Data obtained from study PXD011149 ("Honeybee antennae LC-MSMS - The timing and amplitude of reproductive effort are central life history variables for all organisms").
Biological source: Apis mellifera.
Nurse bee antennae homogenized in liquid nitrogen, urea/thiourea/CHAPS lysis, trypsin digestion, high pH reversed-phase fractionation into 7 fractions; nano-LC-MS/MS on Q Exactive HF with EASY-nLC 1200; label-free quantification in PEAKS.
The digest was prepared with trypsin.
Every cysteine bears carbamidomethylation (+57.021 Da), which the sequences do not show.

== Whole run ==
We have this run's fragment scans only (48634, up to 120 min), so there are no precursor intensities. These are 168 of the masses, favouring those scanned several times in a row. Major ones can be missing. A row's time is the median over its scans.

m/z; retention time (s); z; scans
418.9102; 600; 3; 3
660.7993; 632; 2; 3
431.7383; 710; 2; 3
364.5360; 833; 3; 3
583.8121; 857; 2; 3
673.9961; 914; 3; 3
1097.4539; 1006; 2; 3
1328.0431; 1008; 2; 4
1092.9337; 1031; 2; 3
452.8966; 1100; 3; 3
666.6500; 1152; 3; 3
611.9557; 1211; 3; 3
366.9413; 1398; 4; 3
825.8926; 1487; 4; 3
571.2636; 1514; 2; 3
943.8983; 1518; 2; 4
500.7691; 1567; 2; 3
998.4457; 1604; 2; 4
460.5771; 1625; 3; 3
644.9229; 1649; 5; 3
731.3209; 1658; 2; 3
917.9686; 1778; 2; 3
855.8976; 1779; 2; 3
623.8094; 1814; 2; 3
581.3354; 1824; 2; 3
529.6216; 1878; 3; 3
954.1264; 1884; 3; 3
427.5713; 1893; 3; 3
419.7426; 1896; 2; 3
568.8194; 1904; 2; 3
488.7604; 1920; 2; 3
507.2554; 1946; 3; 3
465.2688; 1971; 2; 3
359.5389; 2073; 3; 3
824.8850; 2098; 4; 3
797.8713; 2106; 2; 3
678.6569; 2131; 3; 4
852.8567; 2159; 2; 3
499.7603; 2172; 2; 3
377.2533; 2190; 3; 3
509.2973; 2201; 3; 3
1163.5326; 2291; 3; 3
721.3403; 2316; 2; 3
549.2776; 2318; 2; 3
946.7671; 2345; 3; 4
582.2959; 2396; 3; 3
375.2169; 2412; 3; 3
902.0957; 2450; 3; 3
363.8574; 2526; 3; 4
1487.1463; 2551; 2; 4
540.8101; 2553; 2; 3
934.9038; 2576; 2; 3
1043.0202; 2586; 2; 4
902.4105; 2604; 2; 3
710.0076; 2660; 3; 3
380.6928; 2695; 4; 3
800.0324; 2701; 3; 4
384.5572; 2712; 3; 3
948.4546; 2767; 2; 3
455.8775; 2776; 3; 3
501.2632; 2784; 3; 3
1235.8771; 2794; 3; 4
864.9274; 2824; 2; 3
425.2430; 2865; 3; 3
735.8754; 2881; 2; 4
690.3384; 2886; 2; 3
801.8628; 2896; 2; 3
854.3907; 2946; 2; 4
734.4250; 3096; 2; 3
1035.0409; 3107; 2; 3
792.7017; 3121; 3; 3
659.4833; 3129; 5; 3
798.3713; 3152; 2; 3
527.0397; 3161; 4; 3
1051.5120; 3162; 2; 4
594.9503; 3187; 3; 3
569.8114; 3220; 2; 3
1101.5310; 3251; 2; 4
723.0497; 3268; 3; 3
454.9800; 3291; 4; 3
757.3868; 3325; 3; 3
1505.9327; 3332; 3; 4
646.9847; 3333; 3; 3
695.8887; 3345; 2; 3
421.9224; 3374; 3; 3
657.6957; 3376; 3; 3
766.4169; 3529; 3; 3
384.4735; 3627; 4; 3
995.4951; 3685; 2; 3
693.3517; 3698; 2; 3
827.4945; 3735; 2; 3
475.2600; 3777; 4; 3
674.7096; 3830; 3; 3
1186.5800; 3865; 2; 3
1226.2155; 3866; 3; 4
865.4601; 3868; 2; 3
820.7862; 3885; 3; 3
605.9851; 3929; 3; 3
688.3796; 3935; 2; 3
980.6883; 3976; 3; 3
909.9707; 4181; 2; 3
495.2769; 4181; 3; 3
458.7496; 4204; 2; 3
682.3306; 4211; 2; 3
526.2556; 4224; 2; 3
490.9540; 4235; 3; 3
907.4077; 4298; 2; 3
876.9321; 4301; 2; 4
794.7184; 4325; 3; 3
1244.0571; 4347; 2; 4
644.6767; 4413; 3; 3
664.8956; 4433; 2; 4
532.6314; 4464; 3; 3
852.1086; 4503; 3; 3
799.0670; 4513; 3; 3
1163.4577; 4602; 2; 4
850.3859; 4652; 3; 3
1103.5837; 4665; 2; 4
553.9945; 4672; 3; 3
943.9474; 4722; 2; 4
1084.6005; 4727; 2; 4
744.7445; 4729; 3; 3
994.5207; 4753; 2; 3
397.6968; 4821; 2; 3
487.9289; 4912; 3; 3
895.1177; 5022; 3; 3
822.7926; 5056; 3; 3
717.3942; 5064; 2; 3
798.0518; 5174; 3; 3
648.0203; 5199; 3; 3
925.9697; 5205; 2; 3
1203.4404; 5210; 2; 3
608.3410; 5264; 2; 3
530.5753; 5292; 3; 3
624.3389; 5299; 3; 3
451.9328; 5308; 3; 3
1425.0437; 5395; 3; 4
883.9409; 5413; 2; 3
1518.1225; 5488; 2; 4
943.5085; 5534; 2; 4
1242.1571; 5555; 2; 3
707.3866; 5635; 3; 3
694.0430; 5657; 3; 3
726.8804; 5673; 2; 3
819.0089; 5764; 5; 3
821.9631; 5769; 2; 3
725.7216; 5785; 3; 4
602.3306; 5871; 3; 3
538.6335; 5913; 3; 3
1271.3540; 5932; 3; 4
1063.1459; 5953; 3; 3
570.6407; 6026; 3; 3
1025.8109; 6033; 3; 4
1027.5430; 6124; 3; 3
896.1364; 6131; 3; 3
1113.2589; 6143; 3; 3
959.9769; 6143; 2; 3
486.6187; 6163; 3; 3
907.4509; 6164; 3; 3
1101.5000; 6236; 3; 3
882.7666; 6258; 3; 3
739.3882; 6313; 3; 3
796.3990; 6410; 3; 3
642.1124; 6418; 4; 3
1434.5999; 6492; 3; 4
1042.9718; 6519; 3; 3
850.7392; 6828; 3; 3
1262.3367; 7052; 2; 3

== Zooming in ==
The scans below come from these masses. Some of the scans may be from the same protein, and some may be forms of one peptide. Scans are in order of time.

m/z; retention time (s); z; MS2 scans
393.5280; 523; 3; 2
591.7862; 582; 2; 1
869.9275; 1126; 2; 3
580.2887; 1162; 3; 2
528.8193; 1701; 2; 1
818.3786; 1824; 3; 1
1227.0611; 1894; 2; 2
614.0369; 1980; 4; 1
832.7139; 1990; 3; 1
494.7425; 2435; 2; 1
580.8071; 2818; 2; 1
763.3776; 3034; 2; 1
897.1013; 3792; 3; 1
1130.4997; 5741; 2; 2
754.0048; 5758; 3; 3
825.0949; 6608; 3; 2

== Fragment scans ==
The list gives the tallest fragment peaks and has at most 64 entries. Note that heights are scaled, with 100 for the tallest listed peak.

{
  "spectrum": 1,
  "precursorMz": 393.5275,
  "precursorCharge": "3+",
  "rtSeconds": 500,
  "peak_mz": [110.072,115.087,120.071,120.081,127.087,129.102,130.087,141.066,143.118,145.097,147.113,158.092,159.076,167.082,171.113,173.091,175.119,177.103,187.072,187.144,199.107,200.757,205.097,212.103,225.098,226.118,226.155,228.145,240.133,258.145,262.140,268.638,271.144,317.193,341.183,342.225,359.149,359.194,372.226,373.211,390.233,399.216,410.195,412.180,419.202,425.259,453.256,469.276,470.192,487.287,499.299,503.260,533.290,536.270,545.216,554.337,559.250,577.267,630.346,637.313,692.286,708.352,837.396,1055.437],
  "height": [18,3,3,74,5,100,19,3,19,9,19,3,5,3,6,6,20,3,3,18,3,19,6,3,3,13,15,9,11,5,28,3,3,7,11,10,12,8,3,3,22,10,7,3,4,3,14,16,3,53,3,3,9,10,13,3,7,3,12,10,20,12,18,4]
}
Plausible peptides:
* FGEKDDPKDK, 0.99
Assigned peaks:
- 120.081: imm F
- 129.102: y1-H2O
- 130.087: y1-NH3
- 147.113: y1
- 177.103: a2
- 205.097: b2
- 262.140: y2
- 341.183: internal DPK
- 372.226: y3-H2O
- 373.211: y3-NH3
- 390.233: y3
- 469.276: y4-H2O
- 487.287: y4
- 559.250: b5-H2O
- 577.267: b5
- 692.286: b6

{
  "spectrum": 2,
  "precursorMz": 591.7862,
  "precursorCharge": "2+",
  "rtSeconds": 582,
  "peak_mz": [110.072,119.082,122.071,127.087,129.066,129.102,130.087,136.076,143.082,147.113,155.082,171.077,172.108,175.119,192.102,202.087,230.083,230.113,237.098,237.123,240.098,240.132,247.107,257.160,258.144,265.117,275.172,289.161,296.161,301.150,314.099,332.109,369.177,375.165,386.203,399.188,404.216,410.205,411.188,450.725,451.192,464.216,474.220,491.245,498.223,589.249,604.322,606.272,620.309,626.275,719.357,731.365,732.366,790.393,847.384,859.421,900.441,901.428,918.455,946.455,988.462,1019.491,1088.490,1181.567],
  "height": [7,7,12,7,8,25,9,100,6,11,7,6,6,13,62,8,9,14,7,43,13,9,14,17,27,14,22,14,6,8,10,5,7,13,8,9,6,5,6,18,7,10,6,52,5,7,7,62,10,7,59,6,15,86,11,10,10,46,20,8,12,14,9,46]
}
Plausible peptides:
* YTQAIDSEQK, 0.99
Assigned peaks:
- 129.102: y1-H2O
- 130.087: y1-NH3
- 136.076: imm Y
- 147.113: y1
- 230.113: internal TQ
- 237.123: a2
- 247.107: b2-H2O
- 257.160: y2-H2O
- 258.144: y2-NH3
- 265.117: b2
- 275.172: y2
- 301.150: internal TQA
- 314.099: internal DSE-H2O
- 332.109: internal DSE
- 375.165: b3-H2O
- 386.203: y3-H2O
- 404.216: y3
- 450.725: y8-H2O 2+
- 464.216: b4
- 474.220: y4-NH3
- 491.245: y4
- 589.249: y5-NH3
- 606.272: y5
- 719.357: y6
- 790.393: y7
- 900.441: y8-H2O
- 901.428: y8-NH3
- 918.455: y8
- 1019.491: y9

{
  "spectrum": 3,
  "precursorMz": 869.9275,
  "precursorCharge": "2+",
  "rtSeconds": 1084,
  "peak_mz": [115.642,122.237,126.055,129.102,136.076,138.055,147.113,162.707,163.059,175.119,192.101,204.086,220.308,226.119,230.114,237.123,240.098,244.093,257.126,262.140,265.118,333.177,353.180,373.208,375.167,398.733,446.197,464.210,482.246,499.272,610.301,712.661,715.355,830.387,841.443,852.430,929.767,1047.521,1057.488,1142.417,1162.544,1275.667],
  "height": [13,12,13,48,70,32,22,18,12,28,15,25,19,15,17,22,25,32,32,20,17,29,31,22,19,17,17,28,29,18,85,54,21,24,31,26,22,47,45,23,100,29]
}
Relative to scan 2, the neutral mass is about 556.28 Da heavier. The peaks in common include scan 2's b2, b4 and y1. Shifted by that mass: scan 2's y4 to 1047.521 (y9 here), y5 to 1162.544 (y10 here), y6 to 1275.667 (y11 here).
Plausible peptides:
* YTQAIDSEQKEIADK, 0.99
Assigned peaks:
- 129.102: y1-H2O
- 136.076: imm Y
- 147.113: y1
- 237.123: a2
- 262.140: y2
- 265.118: b2
- 333.177: y3
- 375.167: b3-H2O
- 446.197: b4-H2O
- 464.210: b4
- 1047.521: y9
- 1162.544: y10
- 1275.667: y11

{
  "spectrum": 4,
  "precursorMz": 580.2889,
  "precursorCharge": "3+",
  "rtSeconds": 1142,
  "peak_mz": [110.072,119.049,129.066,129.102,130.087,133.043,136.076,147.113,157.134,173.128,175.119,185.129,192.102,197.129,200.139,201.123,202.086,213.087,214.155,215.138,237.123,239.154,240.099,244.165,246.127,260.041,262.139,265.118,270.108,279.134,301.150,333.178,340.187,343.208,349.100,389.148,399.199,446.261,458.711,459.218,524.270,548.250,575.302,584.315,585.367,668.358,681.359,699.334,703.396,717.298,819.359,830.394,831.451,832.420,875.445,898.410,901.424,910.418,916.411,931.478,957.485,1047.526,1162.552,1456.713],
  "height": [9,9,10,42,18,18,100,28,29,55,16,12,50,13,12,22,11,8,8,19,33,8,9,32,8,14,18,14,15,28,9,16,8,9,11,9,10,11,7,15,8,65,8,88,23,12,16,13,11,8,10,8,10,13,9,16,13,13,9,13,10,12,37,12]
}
Same neutral mass as scan 3, at another charge. The peaks in common include that scan's b2, y1, y2, y3, y9 and y10.
Plausible peptides:
* YTQAIDSEQKEIADK, 0.99
Assigned peaks:
- 129.102: y1-H2O
- 130.087: y1-NH3
- 136.076: imm Y
- 147.113: y1
- 237.123: a2
- 262.139: y2
- 265.118: b2
- 301.150: internal TQA
- 333.178: y3
- 446.261: y4
- 524.270: y9 2+
- 575.302: y5
- 703.396: y6
- 831.451: y7
- 1047.526: y9
- 1162.552: y10
- 1456.713: y13-H2O

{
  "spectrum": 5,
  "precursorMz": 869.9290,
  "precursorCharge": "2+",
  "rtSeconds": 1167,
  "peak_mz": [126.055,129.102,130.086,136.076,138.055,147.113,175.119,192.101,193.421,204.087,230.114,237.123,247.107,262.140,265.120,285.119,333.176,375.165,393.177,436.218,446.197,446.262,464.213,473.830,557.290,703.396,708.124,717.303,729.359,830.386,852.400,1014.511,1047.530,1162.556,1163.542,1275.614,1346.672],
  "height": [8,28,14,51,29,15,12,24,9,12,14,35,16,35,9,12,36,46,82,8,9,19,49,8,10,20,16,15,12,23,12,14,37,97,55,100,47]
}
The same neutral mass as scan 4, in a different charge state and at about the same time. The peaks in common include scan 4's b2, y1, y2, y3, y4, y6, y9 and y10.
Plausible peptides:
* YTQAIDSEQKEIADK, 0.99
Assigned peaks:
- 129.102: y1-H2O
- 130.086: y1-NH3
- 136.076: imm Y
- 147.113: y1
- 230.114: internal TQ
- 237.123: a2
- 247.107: b2-H2O
- 262.140: y2
- 265.120: b2
- 333.176: y3
- 375.165: b3-H2O
- 393.177: b3
- 436.218: a4
- 446.262: y4
- 464.213: b4
- 557.290: y5-H2O
- 703.396: y6
- 729.359: y13-NH3 2+
- 1047.530: y9
- 1162.556: y10
- 1346.672: y12

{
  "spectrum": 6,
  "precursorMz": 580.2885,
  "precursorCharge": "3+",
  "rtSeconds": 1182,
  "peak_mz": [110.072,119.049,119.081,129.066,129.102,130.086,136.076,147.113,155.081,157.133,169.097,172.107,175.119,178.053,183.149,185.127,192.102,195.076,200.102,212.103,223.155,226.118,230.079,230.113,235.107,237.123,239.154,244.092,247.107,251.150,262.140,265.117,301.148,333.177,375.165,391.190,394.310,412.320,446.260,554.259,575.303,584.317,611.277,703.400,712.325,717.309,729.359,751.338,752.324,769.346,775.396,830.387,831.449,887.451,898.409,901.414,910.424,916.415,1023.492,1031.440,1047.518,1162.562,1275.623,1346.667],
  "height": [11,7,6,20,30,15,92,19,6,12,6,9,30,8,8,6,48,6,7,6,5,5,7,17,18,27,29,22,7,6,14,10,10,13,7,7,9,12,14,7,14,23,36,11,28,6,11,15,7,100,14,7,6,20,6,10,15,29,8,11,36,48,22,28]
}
The same neutral mass as scan 5, in a different charge state and at about the same time. Recurring here: that scan's y1, y2, y3, y4, y6, y9, y10 and y12.
Plausible peptides:
* YTQAIDSEQKEIADK, 0.99
Assigned peaks:
- 129.102: y1-H2O
- 130.086: y1-NH3
- 136.076: imm Y
- 147.113: y1
- 237.123: a2
- 247.107: b2-H2O
- 262.140: y2
- 265.117: b2
- 301.148: internal TQA
- 333.177: y3
- 375.165: b3-H2O
- 446.260: y4
- 575.303: y5
- 703.400: y6
- 729.359: y13-NH3 2+
- 831.449: y7
- 1047.518: y9
- 1162.562: y10
- 1275.623: y11
- 1346.667: y12

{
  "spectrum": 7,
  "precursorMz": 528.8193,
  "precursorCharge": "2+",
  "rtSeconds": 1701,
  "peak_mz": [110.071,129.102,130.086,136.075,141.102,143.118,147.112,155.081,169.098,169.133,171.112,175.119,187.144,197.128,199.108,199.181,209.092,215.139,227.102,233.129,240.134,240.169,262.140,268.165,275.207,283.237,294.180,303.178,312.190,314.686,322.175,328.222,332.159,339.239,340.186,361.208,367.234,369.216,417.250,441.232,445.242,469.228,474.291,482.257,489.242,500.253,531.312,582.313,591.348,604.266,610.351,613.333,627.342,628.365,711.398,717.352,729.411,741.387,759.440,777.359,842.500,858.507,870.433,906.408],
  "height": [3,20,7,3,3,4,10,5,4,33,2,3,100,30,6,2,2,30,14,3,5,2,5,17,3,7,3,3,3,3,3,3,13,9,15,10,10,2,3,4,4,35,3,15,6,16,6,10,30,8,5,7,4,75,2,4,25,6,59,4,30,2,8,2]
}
Plausible peptides:
* TIITPGLVDK, 0.99
Assigned peaks:
- 129.102: y1-H2O
- 130.086: y1-NH3
- 143.118: internal GL-CO
- 147.112: y1
- 155.081: internal PG
- 171.112: internal GL
- 187.144: a2
- 197.128: b2-H2O
- 199.108: internal TP
- 215.139: b2
- 262.140: y2
- 268.165: internal PGL
- 294.180: internal ITP-H2O
- 312.190: internal ITP
- 314.686: y6 2+
- 328.222: b3
- 361.208: y3
- 367.234: internal PGLV
- 474.291: y4
- 482.257: internal PGLVD
- 531.312: y5
- 610.351: y6-H2O
- 628.365: y6
- 711.398: y7-H2O
- 729.411: y7
- 842.500: y8

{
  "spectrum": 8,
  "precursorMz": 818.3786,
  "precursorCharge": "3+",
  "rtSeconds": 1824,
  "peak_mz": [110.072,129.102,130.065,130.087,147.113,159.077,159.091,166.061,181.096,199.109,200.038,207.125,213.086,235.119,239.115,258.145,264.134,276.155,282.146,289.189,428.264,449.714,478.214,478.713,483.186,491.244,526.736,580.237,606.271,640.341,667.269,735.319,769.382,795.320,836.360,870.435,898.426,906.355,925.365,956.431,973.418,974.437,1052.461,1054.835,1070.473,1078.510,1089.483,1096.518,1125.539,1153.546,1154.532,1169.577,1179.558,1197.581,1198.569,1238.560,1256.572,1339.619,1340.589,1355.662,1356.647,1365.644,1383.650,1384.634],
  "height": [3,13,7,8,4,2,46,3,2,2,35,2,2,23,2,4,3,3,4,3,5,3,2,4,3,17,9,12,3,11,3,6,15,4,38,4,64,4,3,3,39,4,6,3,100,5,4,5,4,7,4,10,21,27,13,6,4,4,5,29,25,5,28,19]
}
Plausible peptides:
* GTLRPDEEPTTWPHTEDSQEK, 0.99
Assigned peaks:
- 110.072: imm H
- 129.102: y1-H2O
- 130.065: y2-NH3 2+
- 130.087: y1-NH3
- 147.113: y1
- 159.077: b2
- 159.091: imm W
- 181.096: internal PT-H2O
- 199.109: internal PT
- 207.125: internal PH-CO
- 213.086: internal PD
- 235.119: internal PH
- 239.115: internal HT
- 258.145: y2-H2O
- 276.155: y2
- 428.264: b4
- 449.714: b8 2+
- 478.214: y8-H2O 2+
- 483.186: internal HTED
- 491.244: y4
- 526.736: y9-H2O 2+
- 580.237: internal PHTED
- 606.271: y5
- 640.341: b6
- 667.269: internal PHTEDS
- 735.319: y6
- 769.382: b7
- 836.360: y7
- 870.435: a8
- 898.426: b8
- 973.418: y8
- 1052.461: y9-H2O
- 1070.473: y9
- 1078.510: b10-H2O
- 1089.483: b19 2+
- 1096.518: b10
- 1169.577: a11
- 1179.558: b11-H2O
- 1197.581: b11
- 1340.589: y11-NH3
- 1355.662: a12
- 1365.644: b12-H2O
- 1383.650: b12

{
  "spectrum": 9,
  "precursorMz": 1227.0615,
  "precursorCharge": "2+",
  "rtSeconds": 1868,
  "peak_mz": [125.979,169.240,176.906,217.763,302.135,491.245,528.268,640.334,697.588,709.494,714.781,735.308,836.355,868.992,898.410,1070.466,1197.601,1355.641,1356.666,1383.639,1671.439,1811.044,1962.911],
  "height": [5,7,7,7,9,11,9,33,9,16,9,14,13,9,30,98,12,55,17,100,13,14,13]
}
Same neutral mass as scan 8, at another charge. Shared peaks include scan 8's b6, b8, b12, y4, y6, y7 and y9.
Plausible peptides:
* GTLRPDEEPTTWPHTEDSQEK, 0.90
Assigned peaks:
- 491.245: y4
- 640.334: b6
- 735.308: y6
- 836.355: y7
- 898.410: b8
- 1070.466: y9
- 1355.641: a12
- 1383.639: b12

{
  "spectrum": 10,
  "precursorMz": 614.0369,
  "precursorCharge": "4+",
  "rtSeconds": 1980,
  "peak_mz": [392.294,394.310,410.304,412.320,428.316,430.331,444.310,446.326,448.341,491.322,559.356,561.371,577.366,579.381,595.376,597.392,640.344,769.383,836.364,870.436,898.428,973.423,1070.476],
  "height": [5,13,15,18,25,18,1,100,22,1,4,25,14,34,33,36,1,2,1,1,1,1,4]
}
The same neutral mass as scan 8, in a different charge state, but 3 min later. Shared peaks include scan 8's b6, b7, b8, y7, y8 and y9.
Plausible peptides:
* GTLRPDEEPTTWPHTEDSQEK, 0.90
Assigned peaks:
- 640.344: b6
- 769.383: b7
- 836.364: y7
- 870.436: a8
- 898.428: b8
- 973.423: y8
- 1070.476: y9

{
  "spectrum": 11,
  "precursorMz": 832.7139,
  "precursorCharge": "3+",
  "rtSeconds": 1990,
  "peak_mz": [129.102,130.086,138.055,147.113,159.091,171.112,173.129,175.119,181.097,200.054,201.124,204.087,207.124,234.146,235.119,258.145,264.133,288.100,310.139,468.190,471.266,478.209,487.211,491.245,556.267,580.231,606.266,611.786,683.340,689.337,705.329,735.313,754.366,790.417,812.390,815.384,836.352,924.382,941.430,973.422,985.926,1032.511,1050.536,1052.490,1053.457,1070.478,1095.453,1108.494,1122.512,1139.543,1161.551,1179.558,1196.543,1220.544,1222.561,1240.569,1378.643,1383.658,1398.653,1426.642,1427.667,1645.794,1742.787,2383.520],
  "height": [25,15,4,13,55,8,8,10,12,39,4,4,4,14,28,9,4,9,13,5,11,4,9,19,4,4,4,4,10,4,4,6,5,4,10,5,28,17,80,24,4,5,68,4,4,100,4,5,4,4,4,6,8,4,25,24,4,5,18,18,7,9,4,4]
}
Relative to scan 10, the neutral mass is about 43.00 Da heavier. Shared peaks include scan 10's y7, y8 and y9. Moved by the same mass: scan 10's b6 to 683.340, b7 to 812.390, b8 to 941.430.
Plausible peptides:
* (carb)-GTLRPDEEPTTWPHTEDSQEK, 0.60
* something else, 0.40
Assigned peaks:
- 129.102: y1-H2O
- 130.086: y1-NH3
- 147.113: y1
- 159.091: imm W
- 207.124: internal PH-CO
- 235.119: internal PH
- 258.145: y2-H2O
- 471.266: b4
- 478.209: y8-H2O 2+
- 487.211: y8 2+
- 491.245: y4
- 580.231: internal PHTED
- 606.266: y5
- 611.786: b11-H2O 2+
- 683.340: b6
- 705.329: b12-NH3 2+
- 735.313: y6
- 812.390: b7
- 836.352: y7
- 941.430: b8
- 973.422: y8
- 1053.457: y9-NH3
- 1070.478: y9
- 1122.512: b10-NH3
- 1139.543: b10
- 1222.561: b11-H2O
- 1240.569: b11
- 1398.653: a12
- 1426.642: b12

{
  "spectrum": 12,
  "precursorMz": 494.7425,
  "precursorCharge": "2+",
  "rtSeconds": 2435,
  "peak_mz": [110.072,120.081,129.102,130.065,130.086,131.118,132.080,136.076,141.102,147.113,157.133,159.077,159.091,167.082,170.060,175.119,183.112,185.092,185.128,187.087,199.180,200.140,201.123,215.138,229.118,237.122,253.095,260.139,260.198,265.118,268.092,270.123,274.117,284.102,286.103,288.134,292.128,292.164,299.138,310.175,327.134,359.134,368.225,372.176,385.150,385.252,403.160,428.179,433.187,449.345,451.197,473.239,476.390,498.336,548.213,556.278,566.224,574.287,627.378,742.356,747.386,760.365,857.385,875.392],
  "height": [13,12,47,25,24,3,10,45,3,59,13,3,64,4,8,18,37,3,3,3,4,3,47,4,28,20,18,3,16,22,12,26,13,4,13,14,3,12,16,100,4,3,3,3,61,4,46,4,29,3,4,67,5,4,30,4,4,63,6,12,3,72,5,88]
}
Plausible peptides:
* IDWTYYK, 0.99
Assigned peaks:
- 129.102: y1-H2O
- 130.086: y1-NH3
- 136.076: imm Y
- 147.113: y1
- 159.091: imm W
- 201.123: a2
- 229.118: b2
- 237.122: internal TY-CO
- 260.139: internal WT-CO
- 265.118: internal TY
- 270.123: internal WT-H2O
- 288.134: internal WT
- 292.164: y2-H2O
- 299.138: internal YY-CO
- 310.175: y2
- 327.134: internal YY
- 372.176: y5-NH3 2+
- 385.150: internal DWT-H2O
- 403.160: internal DWT
- 428.179: internal TYY
- 433.187: internal WTY-H2O
- 451.197: internal WTY
- 473.239: y3
- 556.278: y4-H2O
- 566.224: internal DWTY
- 574.287: y4
- 742.356: y5-H2O
- 760.365: y5
- 857.385: y6-H2O
- 875.392: y6

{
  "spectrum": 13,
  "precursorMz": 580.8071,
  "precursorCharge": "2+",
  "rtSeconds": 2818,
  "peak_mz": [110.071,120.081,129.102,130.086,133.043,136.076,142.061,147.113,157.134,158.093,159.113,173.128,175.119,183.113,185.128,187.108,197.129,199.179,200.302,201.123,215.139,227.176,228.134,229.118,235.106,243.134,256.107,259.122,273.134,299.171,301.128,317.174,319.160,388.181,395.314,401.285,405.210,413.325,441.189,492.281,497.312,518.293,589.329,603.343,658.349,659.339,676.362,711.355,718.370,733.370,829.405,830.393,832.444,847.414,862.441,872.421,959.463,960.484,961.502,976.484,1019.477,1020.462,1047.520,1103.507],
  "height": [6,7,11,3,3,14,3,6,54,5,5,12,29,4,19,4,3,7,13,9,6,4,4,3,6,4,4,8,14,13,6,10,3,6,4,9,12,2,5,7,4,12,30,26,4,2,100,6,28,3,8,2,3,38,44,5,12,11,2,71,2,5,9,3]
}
Plausible peptides:
* AINWSAITER, 0.99
Assigned peaks:
- 157.134: a2
- 158.093: y1-NH3
- 175.119: y1
- 185.128: b2
- 197.129: internal IT-H2O
- 215.139: internal IT
- 228.134: internal IN
- 273.134: internal NW-CO
- 299.171: b3
- 301.128: internal NW
- 388.181: y3-NH3
- 405.210: y3
- 518.293: y4
- 589.329: y5
- 658.349: y6-H2O
- 659.339: y6-NH3
- 676.362: y6
- 862.441: y7
- 959.463: y8-NH3
- 976.484: y8

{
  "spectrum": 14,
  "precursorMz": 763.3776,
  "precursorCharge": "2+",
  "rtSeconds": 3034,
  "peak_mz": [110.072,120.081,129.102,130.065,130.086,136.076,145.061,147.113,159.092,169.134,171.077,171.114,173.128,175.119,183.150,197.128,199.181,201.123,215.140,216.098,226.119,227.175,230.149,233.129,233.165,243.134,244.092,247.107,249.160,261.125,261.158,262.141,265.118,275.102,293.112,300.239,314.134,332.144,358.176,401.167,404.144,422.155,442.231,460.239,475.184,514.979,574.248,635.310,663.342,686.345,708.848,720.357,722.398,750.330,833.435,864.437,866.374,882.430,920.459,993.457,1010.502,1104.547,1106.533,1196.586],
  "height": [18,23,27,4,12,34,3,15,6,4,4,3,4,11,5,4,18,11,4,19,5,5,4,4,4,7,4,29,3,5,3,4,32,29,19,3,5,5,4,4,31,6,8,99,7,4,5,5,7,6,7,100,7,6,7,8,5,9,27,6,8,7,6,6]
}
Plausible peptides:
* EYEAISIPYPTDK, 0.99
Assigned peaks:
- 129.102: y1-H2O
- 130.086: y1-NH3
- 136.076: imm Y
- 147.113: y1
- 173.128: internal IS-CO
- 201.123: internal IS
- 233.129: internal PY-CO
- 261.125: internal PY
- 262.141: y2
- 265.118: a2
- 275.102: b2-H2O
- 293.112: b2
- 314.134: internal PTD
- 358.176: internal PYP
- 404.144: b3-H2O
- 422.155: b3
- 442.231: y4-H2O
- 460.239: y4
- 475.184: b4-H2O
- 574.248: internal PYPTD
- 720.357: y6
- 833.435: y7
- 920.459: y8

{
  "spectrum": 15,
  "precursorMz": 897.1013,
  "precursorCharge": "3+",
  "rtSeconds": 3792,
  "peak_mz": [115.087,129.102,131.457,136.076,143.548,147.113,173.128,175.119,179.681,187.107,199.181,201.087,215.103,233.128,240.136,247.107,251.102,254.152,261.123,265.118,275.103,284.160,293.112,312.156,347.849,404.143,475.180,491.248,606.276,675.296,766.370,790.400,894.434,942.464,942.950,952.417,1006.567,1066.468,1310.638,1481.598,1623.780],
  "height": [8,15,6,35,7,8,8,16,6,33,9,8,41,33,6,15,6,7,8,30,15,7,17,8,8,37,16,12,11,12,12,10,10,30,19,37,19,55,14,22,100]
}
Relative to scan 14, this peptide measures about 1163.54 Da heavier. Recurring here: scan 14's b2 and y1. Shifted by that mass: that scan's y4 to 1623.780 (y14 here).
Plausible peptides:
* EYEAISIPYPTDKYTQAIDSEQK, 0.90
Assigned peaks:
- 129.102: y1-H2O
- 136.076: imm Y
- 147.113: y1
- 201.087: internal EA
- 233.128: internal PY-CO
- 261.123: internal PY
- 265.118: a2
- 275.103: b2-H2O
- 293.112: b2
- 404.143: b3-H2O
- 475.180: b4-H2O
- 491.248: y4
- 606.276: b5
- 675.296: b6-H2O
- 790.400: y7
- 942.464: y16 2+
- 1310.638: y11
- 1623.780: y14

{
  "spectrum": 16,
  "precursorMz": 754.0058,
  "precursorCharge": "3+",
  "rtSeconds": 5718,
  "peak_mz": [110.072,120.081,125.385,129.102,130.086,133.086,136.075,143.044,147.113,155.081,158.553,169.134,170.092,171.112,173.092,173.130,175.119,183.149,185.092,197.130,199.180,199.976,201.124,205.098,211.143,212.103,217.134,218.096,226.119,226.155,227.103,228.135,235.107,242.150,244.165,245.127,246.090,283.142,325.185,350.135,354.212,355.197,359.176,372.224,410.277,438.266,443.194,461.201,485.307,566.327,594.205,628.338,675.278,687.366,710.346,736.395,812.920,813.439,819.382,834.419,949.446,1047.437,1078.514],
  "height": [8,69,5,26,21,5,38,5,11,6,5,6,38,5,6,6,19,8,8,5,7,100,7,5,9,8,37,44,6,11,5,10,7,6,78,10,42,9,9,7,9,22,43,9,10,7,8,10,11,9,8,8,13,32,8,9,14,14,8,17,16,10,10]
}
Plausible peptides:
* NMIPFSEMTMEDFSDIQPK, 0.99
Assigned peaks:
- 120.081: imm F
- 129.102: y1-H2O
- 130.086: y1-NH3
- 147.113: y1
- 183.149: internal IP-CO
- 211.143: internal IP
- 217.134: internal PF-CO
- 218.096: a2
- 226.119: internal QP
- 226.155: y2-H2O
- 235.107: internal FS
- 242.150: internal IQ
- 244.165: y2
- 245.127: internal PF
- 246.090: b2
- 350.135: internal DFS
- 354.212: y3-H2O
- 355.197: y3-NH3
- 359.176: b3
- 372.224: y3
- 461.201: internal PFSE
- 485.307: y4
- 687.366: y6
- 1078.514: y9

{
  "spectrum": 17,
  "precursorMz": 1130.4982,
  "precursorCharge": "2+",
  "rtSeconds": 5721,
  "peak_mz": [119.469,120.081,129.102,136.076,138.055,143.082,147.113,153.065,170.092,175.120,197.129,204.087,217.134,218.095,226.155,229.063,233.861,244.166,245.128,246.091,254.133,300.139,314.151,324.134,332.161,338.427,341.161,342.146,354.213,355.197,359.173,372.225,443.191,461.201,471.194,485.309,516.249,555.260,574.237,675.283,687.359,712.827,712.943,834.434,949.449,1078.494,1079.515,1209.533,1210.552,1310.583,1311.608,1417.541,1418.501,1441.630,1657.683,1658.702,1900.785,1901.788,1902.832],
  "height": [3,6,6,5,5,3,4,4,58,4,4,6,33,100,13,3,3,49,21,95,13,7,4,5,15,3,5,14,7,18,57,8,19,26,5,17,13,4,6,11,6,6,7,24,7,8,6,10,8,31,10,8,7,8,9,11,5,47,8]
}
The same neutral mass as scan 16, in a different charge state and at about the same time. Recurring here: that scan's b2, b3, y1, y2, y3, y4, y6 and y9.
Plausible peptides:
* NMIPFSEMTMEDFSDIQPK, 0.99
Assigned peaks:
- 120.081: imm F
- 129.102: y1-H2O
- 147.113: y1
- 217.134: internal PF-CO
- 218.095: a2
- 226.155: y2-H2O
- 229.063: b2-NH3
- 244.166: y2
- 245.128: internal PF
- 246.091: b2
- 314.151: internal PFS-H2O
- 332.161: internal PFS
- 341.161: b3-H2O
- 342.146: b3-NH3
- 354.213: y3-H2O
- 355.197: y3-NH3
- 359.173: b3
- 372.225: y3
- 461.201: internal PFSE
- 485.309: y4
- 687.359: y6
- 834.434: y7
- 949.449: y8
- 1078.494: y9
- 1209.533: y10
- 1310.583: y11
- 1441.630: y12
- 1657.683: y14

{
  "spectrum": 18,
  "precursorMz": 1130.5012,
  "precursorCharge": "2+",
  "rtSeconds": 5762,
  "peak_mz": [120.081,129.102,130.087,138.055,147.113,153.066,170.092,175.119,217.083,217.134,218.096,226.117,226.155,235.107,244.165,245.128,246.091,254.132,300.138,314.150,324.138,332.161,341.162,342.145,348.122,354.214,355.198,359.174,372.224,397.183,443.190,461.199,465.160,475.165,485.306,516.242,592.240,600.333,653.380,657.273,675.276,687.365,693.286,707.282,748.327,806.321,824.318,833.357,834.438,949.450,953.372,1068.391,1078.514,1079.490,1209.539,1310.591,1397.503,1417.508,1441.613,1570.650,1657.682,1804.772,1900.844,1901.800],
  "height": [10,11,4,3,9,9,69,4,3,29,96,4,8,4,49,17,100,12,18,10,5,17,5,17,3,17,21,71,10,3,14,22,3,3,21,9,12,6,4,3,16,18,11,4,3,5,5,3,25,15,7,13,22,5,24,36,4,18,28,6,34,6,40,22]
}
The same precursor as scan 17. The peaks in common include that scan's y6, y7, y8, y9, y10, y11, y12 and y14.
Plausible peptides:
* NMIPFSEMTMEDFSDIQPK, 0.99
Assigned peaks:
- 120.081: imm F
- 129.102: y1-H2O
- 130.087: y1-NH3
- 147.113: y1
- 217.083: internal SE
- 217.134: internal PF-CO
- 218.096: a2
- 226.117: internal QP
- 226.155: y2-H2O
- 235.107: internal FS
- 244.165: y2
- 245.128: internal PF
- 246.091: b2
- 314.150: internal PFS-H2O
- 332.161: internal PFS
- 341.162: b3-H2O
- 342.145: b3-NH3
- 348.122: internal SEM
- 354.214: y3-H2O
- 355.198: y3-NH3
- 359.174: b3
- 372.224: y3
- 461.199: internal PFSE
- 465.160: internal DFSD
- 485.306: y4
- 592.240: internal PFSEM
- 600.333: y5
- 687.365: y6
- 693.286: internal PFSEMT
- 834.438: y7
- 949.450: y8
- 1078.514: y9
- 1209.539: y10
- 1310.591: y11
- 1441.613: y12
- 1570.650: y13
- 1657.682: y14
- 1804.772: y15
- 1901.800: y16

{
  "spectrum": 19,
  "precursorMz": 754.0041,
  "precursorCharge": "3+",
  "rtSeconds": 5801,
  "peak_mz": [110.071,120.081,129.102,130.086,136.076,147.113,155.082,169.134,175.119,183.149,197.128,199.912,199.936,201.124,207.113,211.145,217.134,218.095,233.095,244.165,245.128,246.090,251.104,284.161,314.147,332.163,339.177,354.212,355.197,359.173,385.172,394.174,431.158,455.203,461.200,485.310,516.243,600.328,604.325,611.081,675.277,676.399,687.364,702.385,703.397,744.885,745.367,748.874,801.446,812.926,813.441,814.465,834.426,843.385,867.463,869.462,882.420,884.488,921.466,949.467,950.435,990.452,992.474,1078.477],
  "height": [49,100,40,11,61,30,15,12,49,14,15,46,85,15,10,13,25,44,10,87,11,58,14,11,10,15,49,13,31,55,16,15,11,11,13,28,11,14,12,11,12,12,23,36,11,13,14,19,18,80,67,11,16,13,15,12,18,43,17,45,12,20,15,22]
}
Same neutral mass as scan 18, at another charge. Recurring here: that scan's b3, y1, y2, y4, y5, y6, y7 and y8.
Plausible peptides:
* NMIPFSEMTMEDFSDIQPK, 0.99
Assigned peaks:
- 120.081: imm F
- 129.102: y1-H2O
- 130.086: y1-NH3
- 147.113: y1
- 218.095: a2
- 244.165: y2
- 246.090: b2
- 354.212: y3-H2O
- 355.197: y3-NH3
- 359.173: b3
- 461.200: internal PFSE
- 485.310: y4
- 600.328: y5
- 687.364: y6
- 834.426: y7
- 949.467: y8

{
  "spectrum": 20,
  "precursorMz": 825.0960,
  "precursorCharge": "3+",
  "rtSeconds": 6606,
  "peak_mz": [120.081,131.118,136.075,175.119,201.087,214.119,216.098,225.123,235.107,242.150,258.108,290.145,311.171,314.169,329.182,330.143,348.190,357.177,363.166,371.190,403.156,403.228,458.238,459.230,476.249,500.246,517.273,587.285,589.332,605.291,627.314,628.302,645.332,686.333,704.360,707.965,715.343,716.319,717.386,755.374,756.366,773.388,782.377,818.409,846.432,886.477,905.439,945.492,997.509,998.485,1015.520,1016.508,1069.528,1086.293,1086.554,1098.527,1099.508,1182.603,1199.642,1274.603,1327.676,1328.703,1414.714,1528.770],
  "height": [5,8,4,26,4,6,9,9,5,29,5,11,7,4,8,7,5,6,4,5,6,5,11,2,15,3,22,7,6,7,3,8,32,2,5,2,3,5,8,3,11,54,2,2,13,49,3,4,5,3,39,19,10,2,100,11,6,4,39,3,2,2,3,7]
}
Plausible peptides:
* IQSFIQEVNSQIAELQQNLDR, 0.99
Assigned peaks:
- 120.081: imm F
- 175.119: y1
- 201.087: internal AE
- 214.119: internal VN
- 216.098: internal QS
- 225.123: b2-NH3
- 235.107: internal SF
- 242.150: b2
- 258.108: internal QE
- 290.145: y2
- 311.171: b3-H2O
- 314.169: internal IAE
- 329.182: b3
- 330.143: internal NSQ
- 348.190: internal SFI
- 357.177: internal QEV
- 363.166: internal QSF
- 371.190: internal IQE
- 403.228: y3
- 458.238: b4-H2O
- 459.230: b4-NH3
- 476.249: b4
- 500.246: y4-NH3
- 517.273: y4
- 589.332: b5
- 627.314: y5-H2O
- 628.302: y5-NH3
- 645.332: y5
- 717.386: b6
- 755.374: y6-H2O
- 756.366: y6-NH3
- 773.388: y6
- 846.432: b7
- 886.477: y7
- 945.492: b8
- 997.509: y8-H2O
- 998.485: y8-NH3
- 1015.520: y8
- 1069.528: y9-NH3
- 1086.554: y9
- 1182.603: y10-NH3
- 1199.642: y10
- 1414.714: y12
- 1528.770: y13

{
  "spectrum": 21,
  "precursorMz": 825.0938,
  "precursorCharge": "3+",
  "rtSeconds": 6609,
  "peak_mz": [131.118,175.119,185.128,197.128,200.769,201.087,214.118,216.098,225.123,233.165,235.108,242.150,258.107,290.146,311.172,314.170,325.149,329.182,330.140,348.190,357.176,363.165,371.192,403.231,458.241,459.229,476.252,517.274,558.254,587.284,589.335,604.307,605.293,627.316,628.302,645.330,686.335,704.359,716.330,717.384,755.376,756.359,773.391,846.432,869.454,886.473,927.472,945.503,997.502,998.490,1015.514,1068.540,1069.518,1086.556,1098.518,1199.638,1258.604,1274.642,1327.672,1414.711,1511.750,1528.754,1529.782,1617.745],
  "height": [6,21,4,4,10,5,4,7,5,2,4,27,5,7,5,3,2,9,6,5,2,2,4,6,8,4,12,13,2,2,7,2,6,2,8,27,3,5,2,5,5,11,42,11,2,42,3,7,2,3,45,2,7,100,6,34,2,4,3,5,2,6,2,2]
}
Same precursor as scan 20 and at about the same time. The peaks in common include that scan's y5, y6, y7, y8, y9, y10, y12 and y13.
Plausible peptides:
* IQSFIQEVNSQIAELQQNLDR, 0.99
Assigned peaks:
- 175.119: y1
- 185.128: internal IA
- 201.087: internal AE
- 214.118: internal VN
- 216.098: internal QS
- 225.123: b2-NH3
- 235.108: internal SF
- 242.150: b2
- 258.107: internal QE
- 290.146: y2
- 311.172: b3-H2O
- 314.170: internal IAE
- 329.182: b3
- 330.140: internal NSQ
- 348.190: internal SFI
- 357.176: internal QEV
- 363.165: internal QSF
- 371.192: internal IQE
- 403.231: y3
- 458.241: b4-H2O
- 459.229: b4-NH3
- 476.252: b4
- 517.274: y4
- 589.335: b5
- 627.316: y5-H2O
- 628.302: y5-NH3
- 645.330: y5
- 717.384: b6
- 755.376: y6-H2O
- 756.359: y6-NH3
- 773.391: y6
- 846.432: b7
- 869.454: y7-NH3
- 886.473: y7
- 945.503: b8
- 997.502: y8-H2O
- 998.490: y8-NH3
- 1015.514: y8
- 1068.540: y9-H2O
- 1069.518: y9-NH3
- 1086.556: y9
- 1199.638: y10
- 1274.642: b11
- 1414.711: y12
- 1511.750: y13-NH3
- 1528.754: y13

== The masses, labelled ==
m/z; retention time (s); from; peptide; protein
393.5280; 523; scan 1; FGEKDDPKDK; ATP synthase subunit d, mitochondrial (A0A7M7GTN2)
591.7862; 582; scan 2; YTQAIDSEQK; ATP synthase subunit d, mitochondrial (A0A7M7GTN2)
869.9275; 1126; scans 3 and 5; YTQAIDSEQKEIADK; ATP synthase subunit d, mitochondrial (A0A7M7GTN2)
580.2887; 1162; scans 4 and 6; YTQAIDSEQKEIADK; ATP synthase subunit d, mitochondrial (A0A7M7GTN2)
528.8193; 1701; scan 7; TIITPGLVDK; ATP synthase subunit d, mitochondrial (A0A7M7GTN2)
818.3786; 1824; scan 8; GTLRPDEEPTTWPHTEDSQEK; ATP synthase subunit d, mitochondrial (A0A7M7GTN2)
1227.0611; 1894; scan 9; GTLRPDEEPTTWPHTEDSQEK; ATP synthase subunit d, mitochondrial (A0A7M7GTN2)
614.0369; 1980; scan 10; GTLRPDEEPTTWPHTEDSQEK; ATP synthase subunit d, mitochondrial (A0A7M7GTN2)
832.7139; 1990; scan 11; (carb)-GTLRPDEEPTTWPHTEDSQEK (uncertain); ATP synthase subunit d, mitochondrial (A0A7M7GTN2), if the peptide is right
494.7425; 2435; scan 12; IDWTYYK; ATP synthase subunit d, mitochondrial (A0A7M7GTN2)
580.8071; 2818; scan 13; AINWSAITER; ATP synthase subunit d, mitochondrial (A0A7M7GTN2)
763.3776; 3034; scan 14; EYEAISIPYPTDK; ATP synthase subunit d, mitochondrial (A0A7M7GTN2)
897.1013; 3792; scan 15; EYEAISIPYPTDKYTQAIDSEQK; ATP synthase subunit d, mitochondrial (A0A7M7GTN2)
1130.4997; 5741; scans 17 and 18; NMIPFSEMTMEDFSDIQPK; ATP synthase subunit d, mitochondrial (A0A7M7GTN2)
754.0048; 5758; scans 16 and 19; NMIPFSEMTMEDFSDIQPK; ATP synthase subunit d, mitochondrial (A0A7M7GTN2)
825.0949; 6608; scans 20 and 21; IQSFIQEVNSQIAELQQNLDR; ATP synthase subunit d, mitochondrial (A0A7M7GTN2)

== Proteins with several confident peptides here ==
- Scans 1, 2, 3, 4, 5, 6, 7, 8, 9, 10, 12, 13, 14, 15, 16, 17, 18, 19, 20 and 21: 11 peptides of ATP synthase subunit d, mitochondrial (LOC410557, A0A7M7GTN2). These scans cover residues 8-17, 50-56, 58-67, 71-119 and 122-171 of its 174 residues. Scan 11 may belong here too.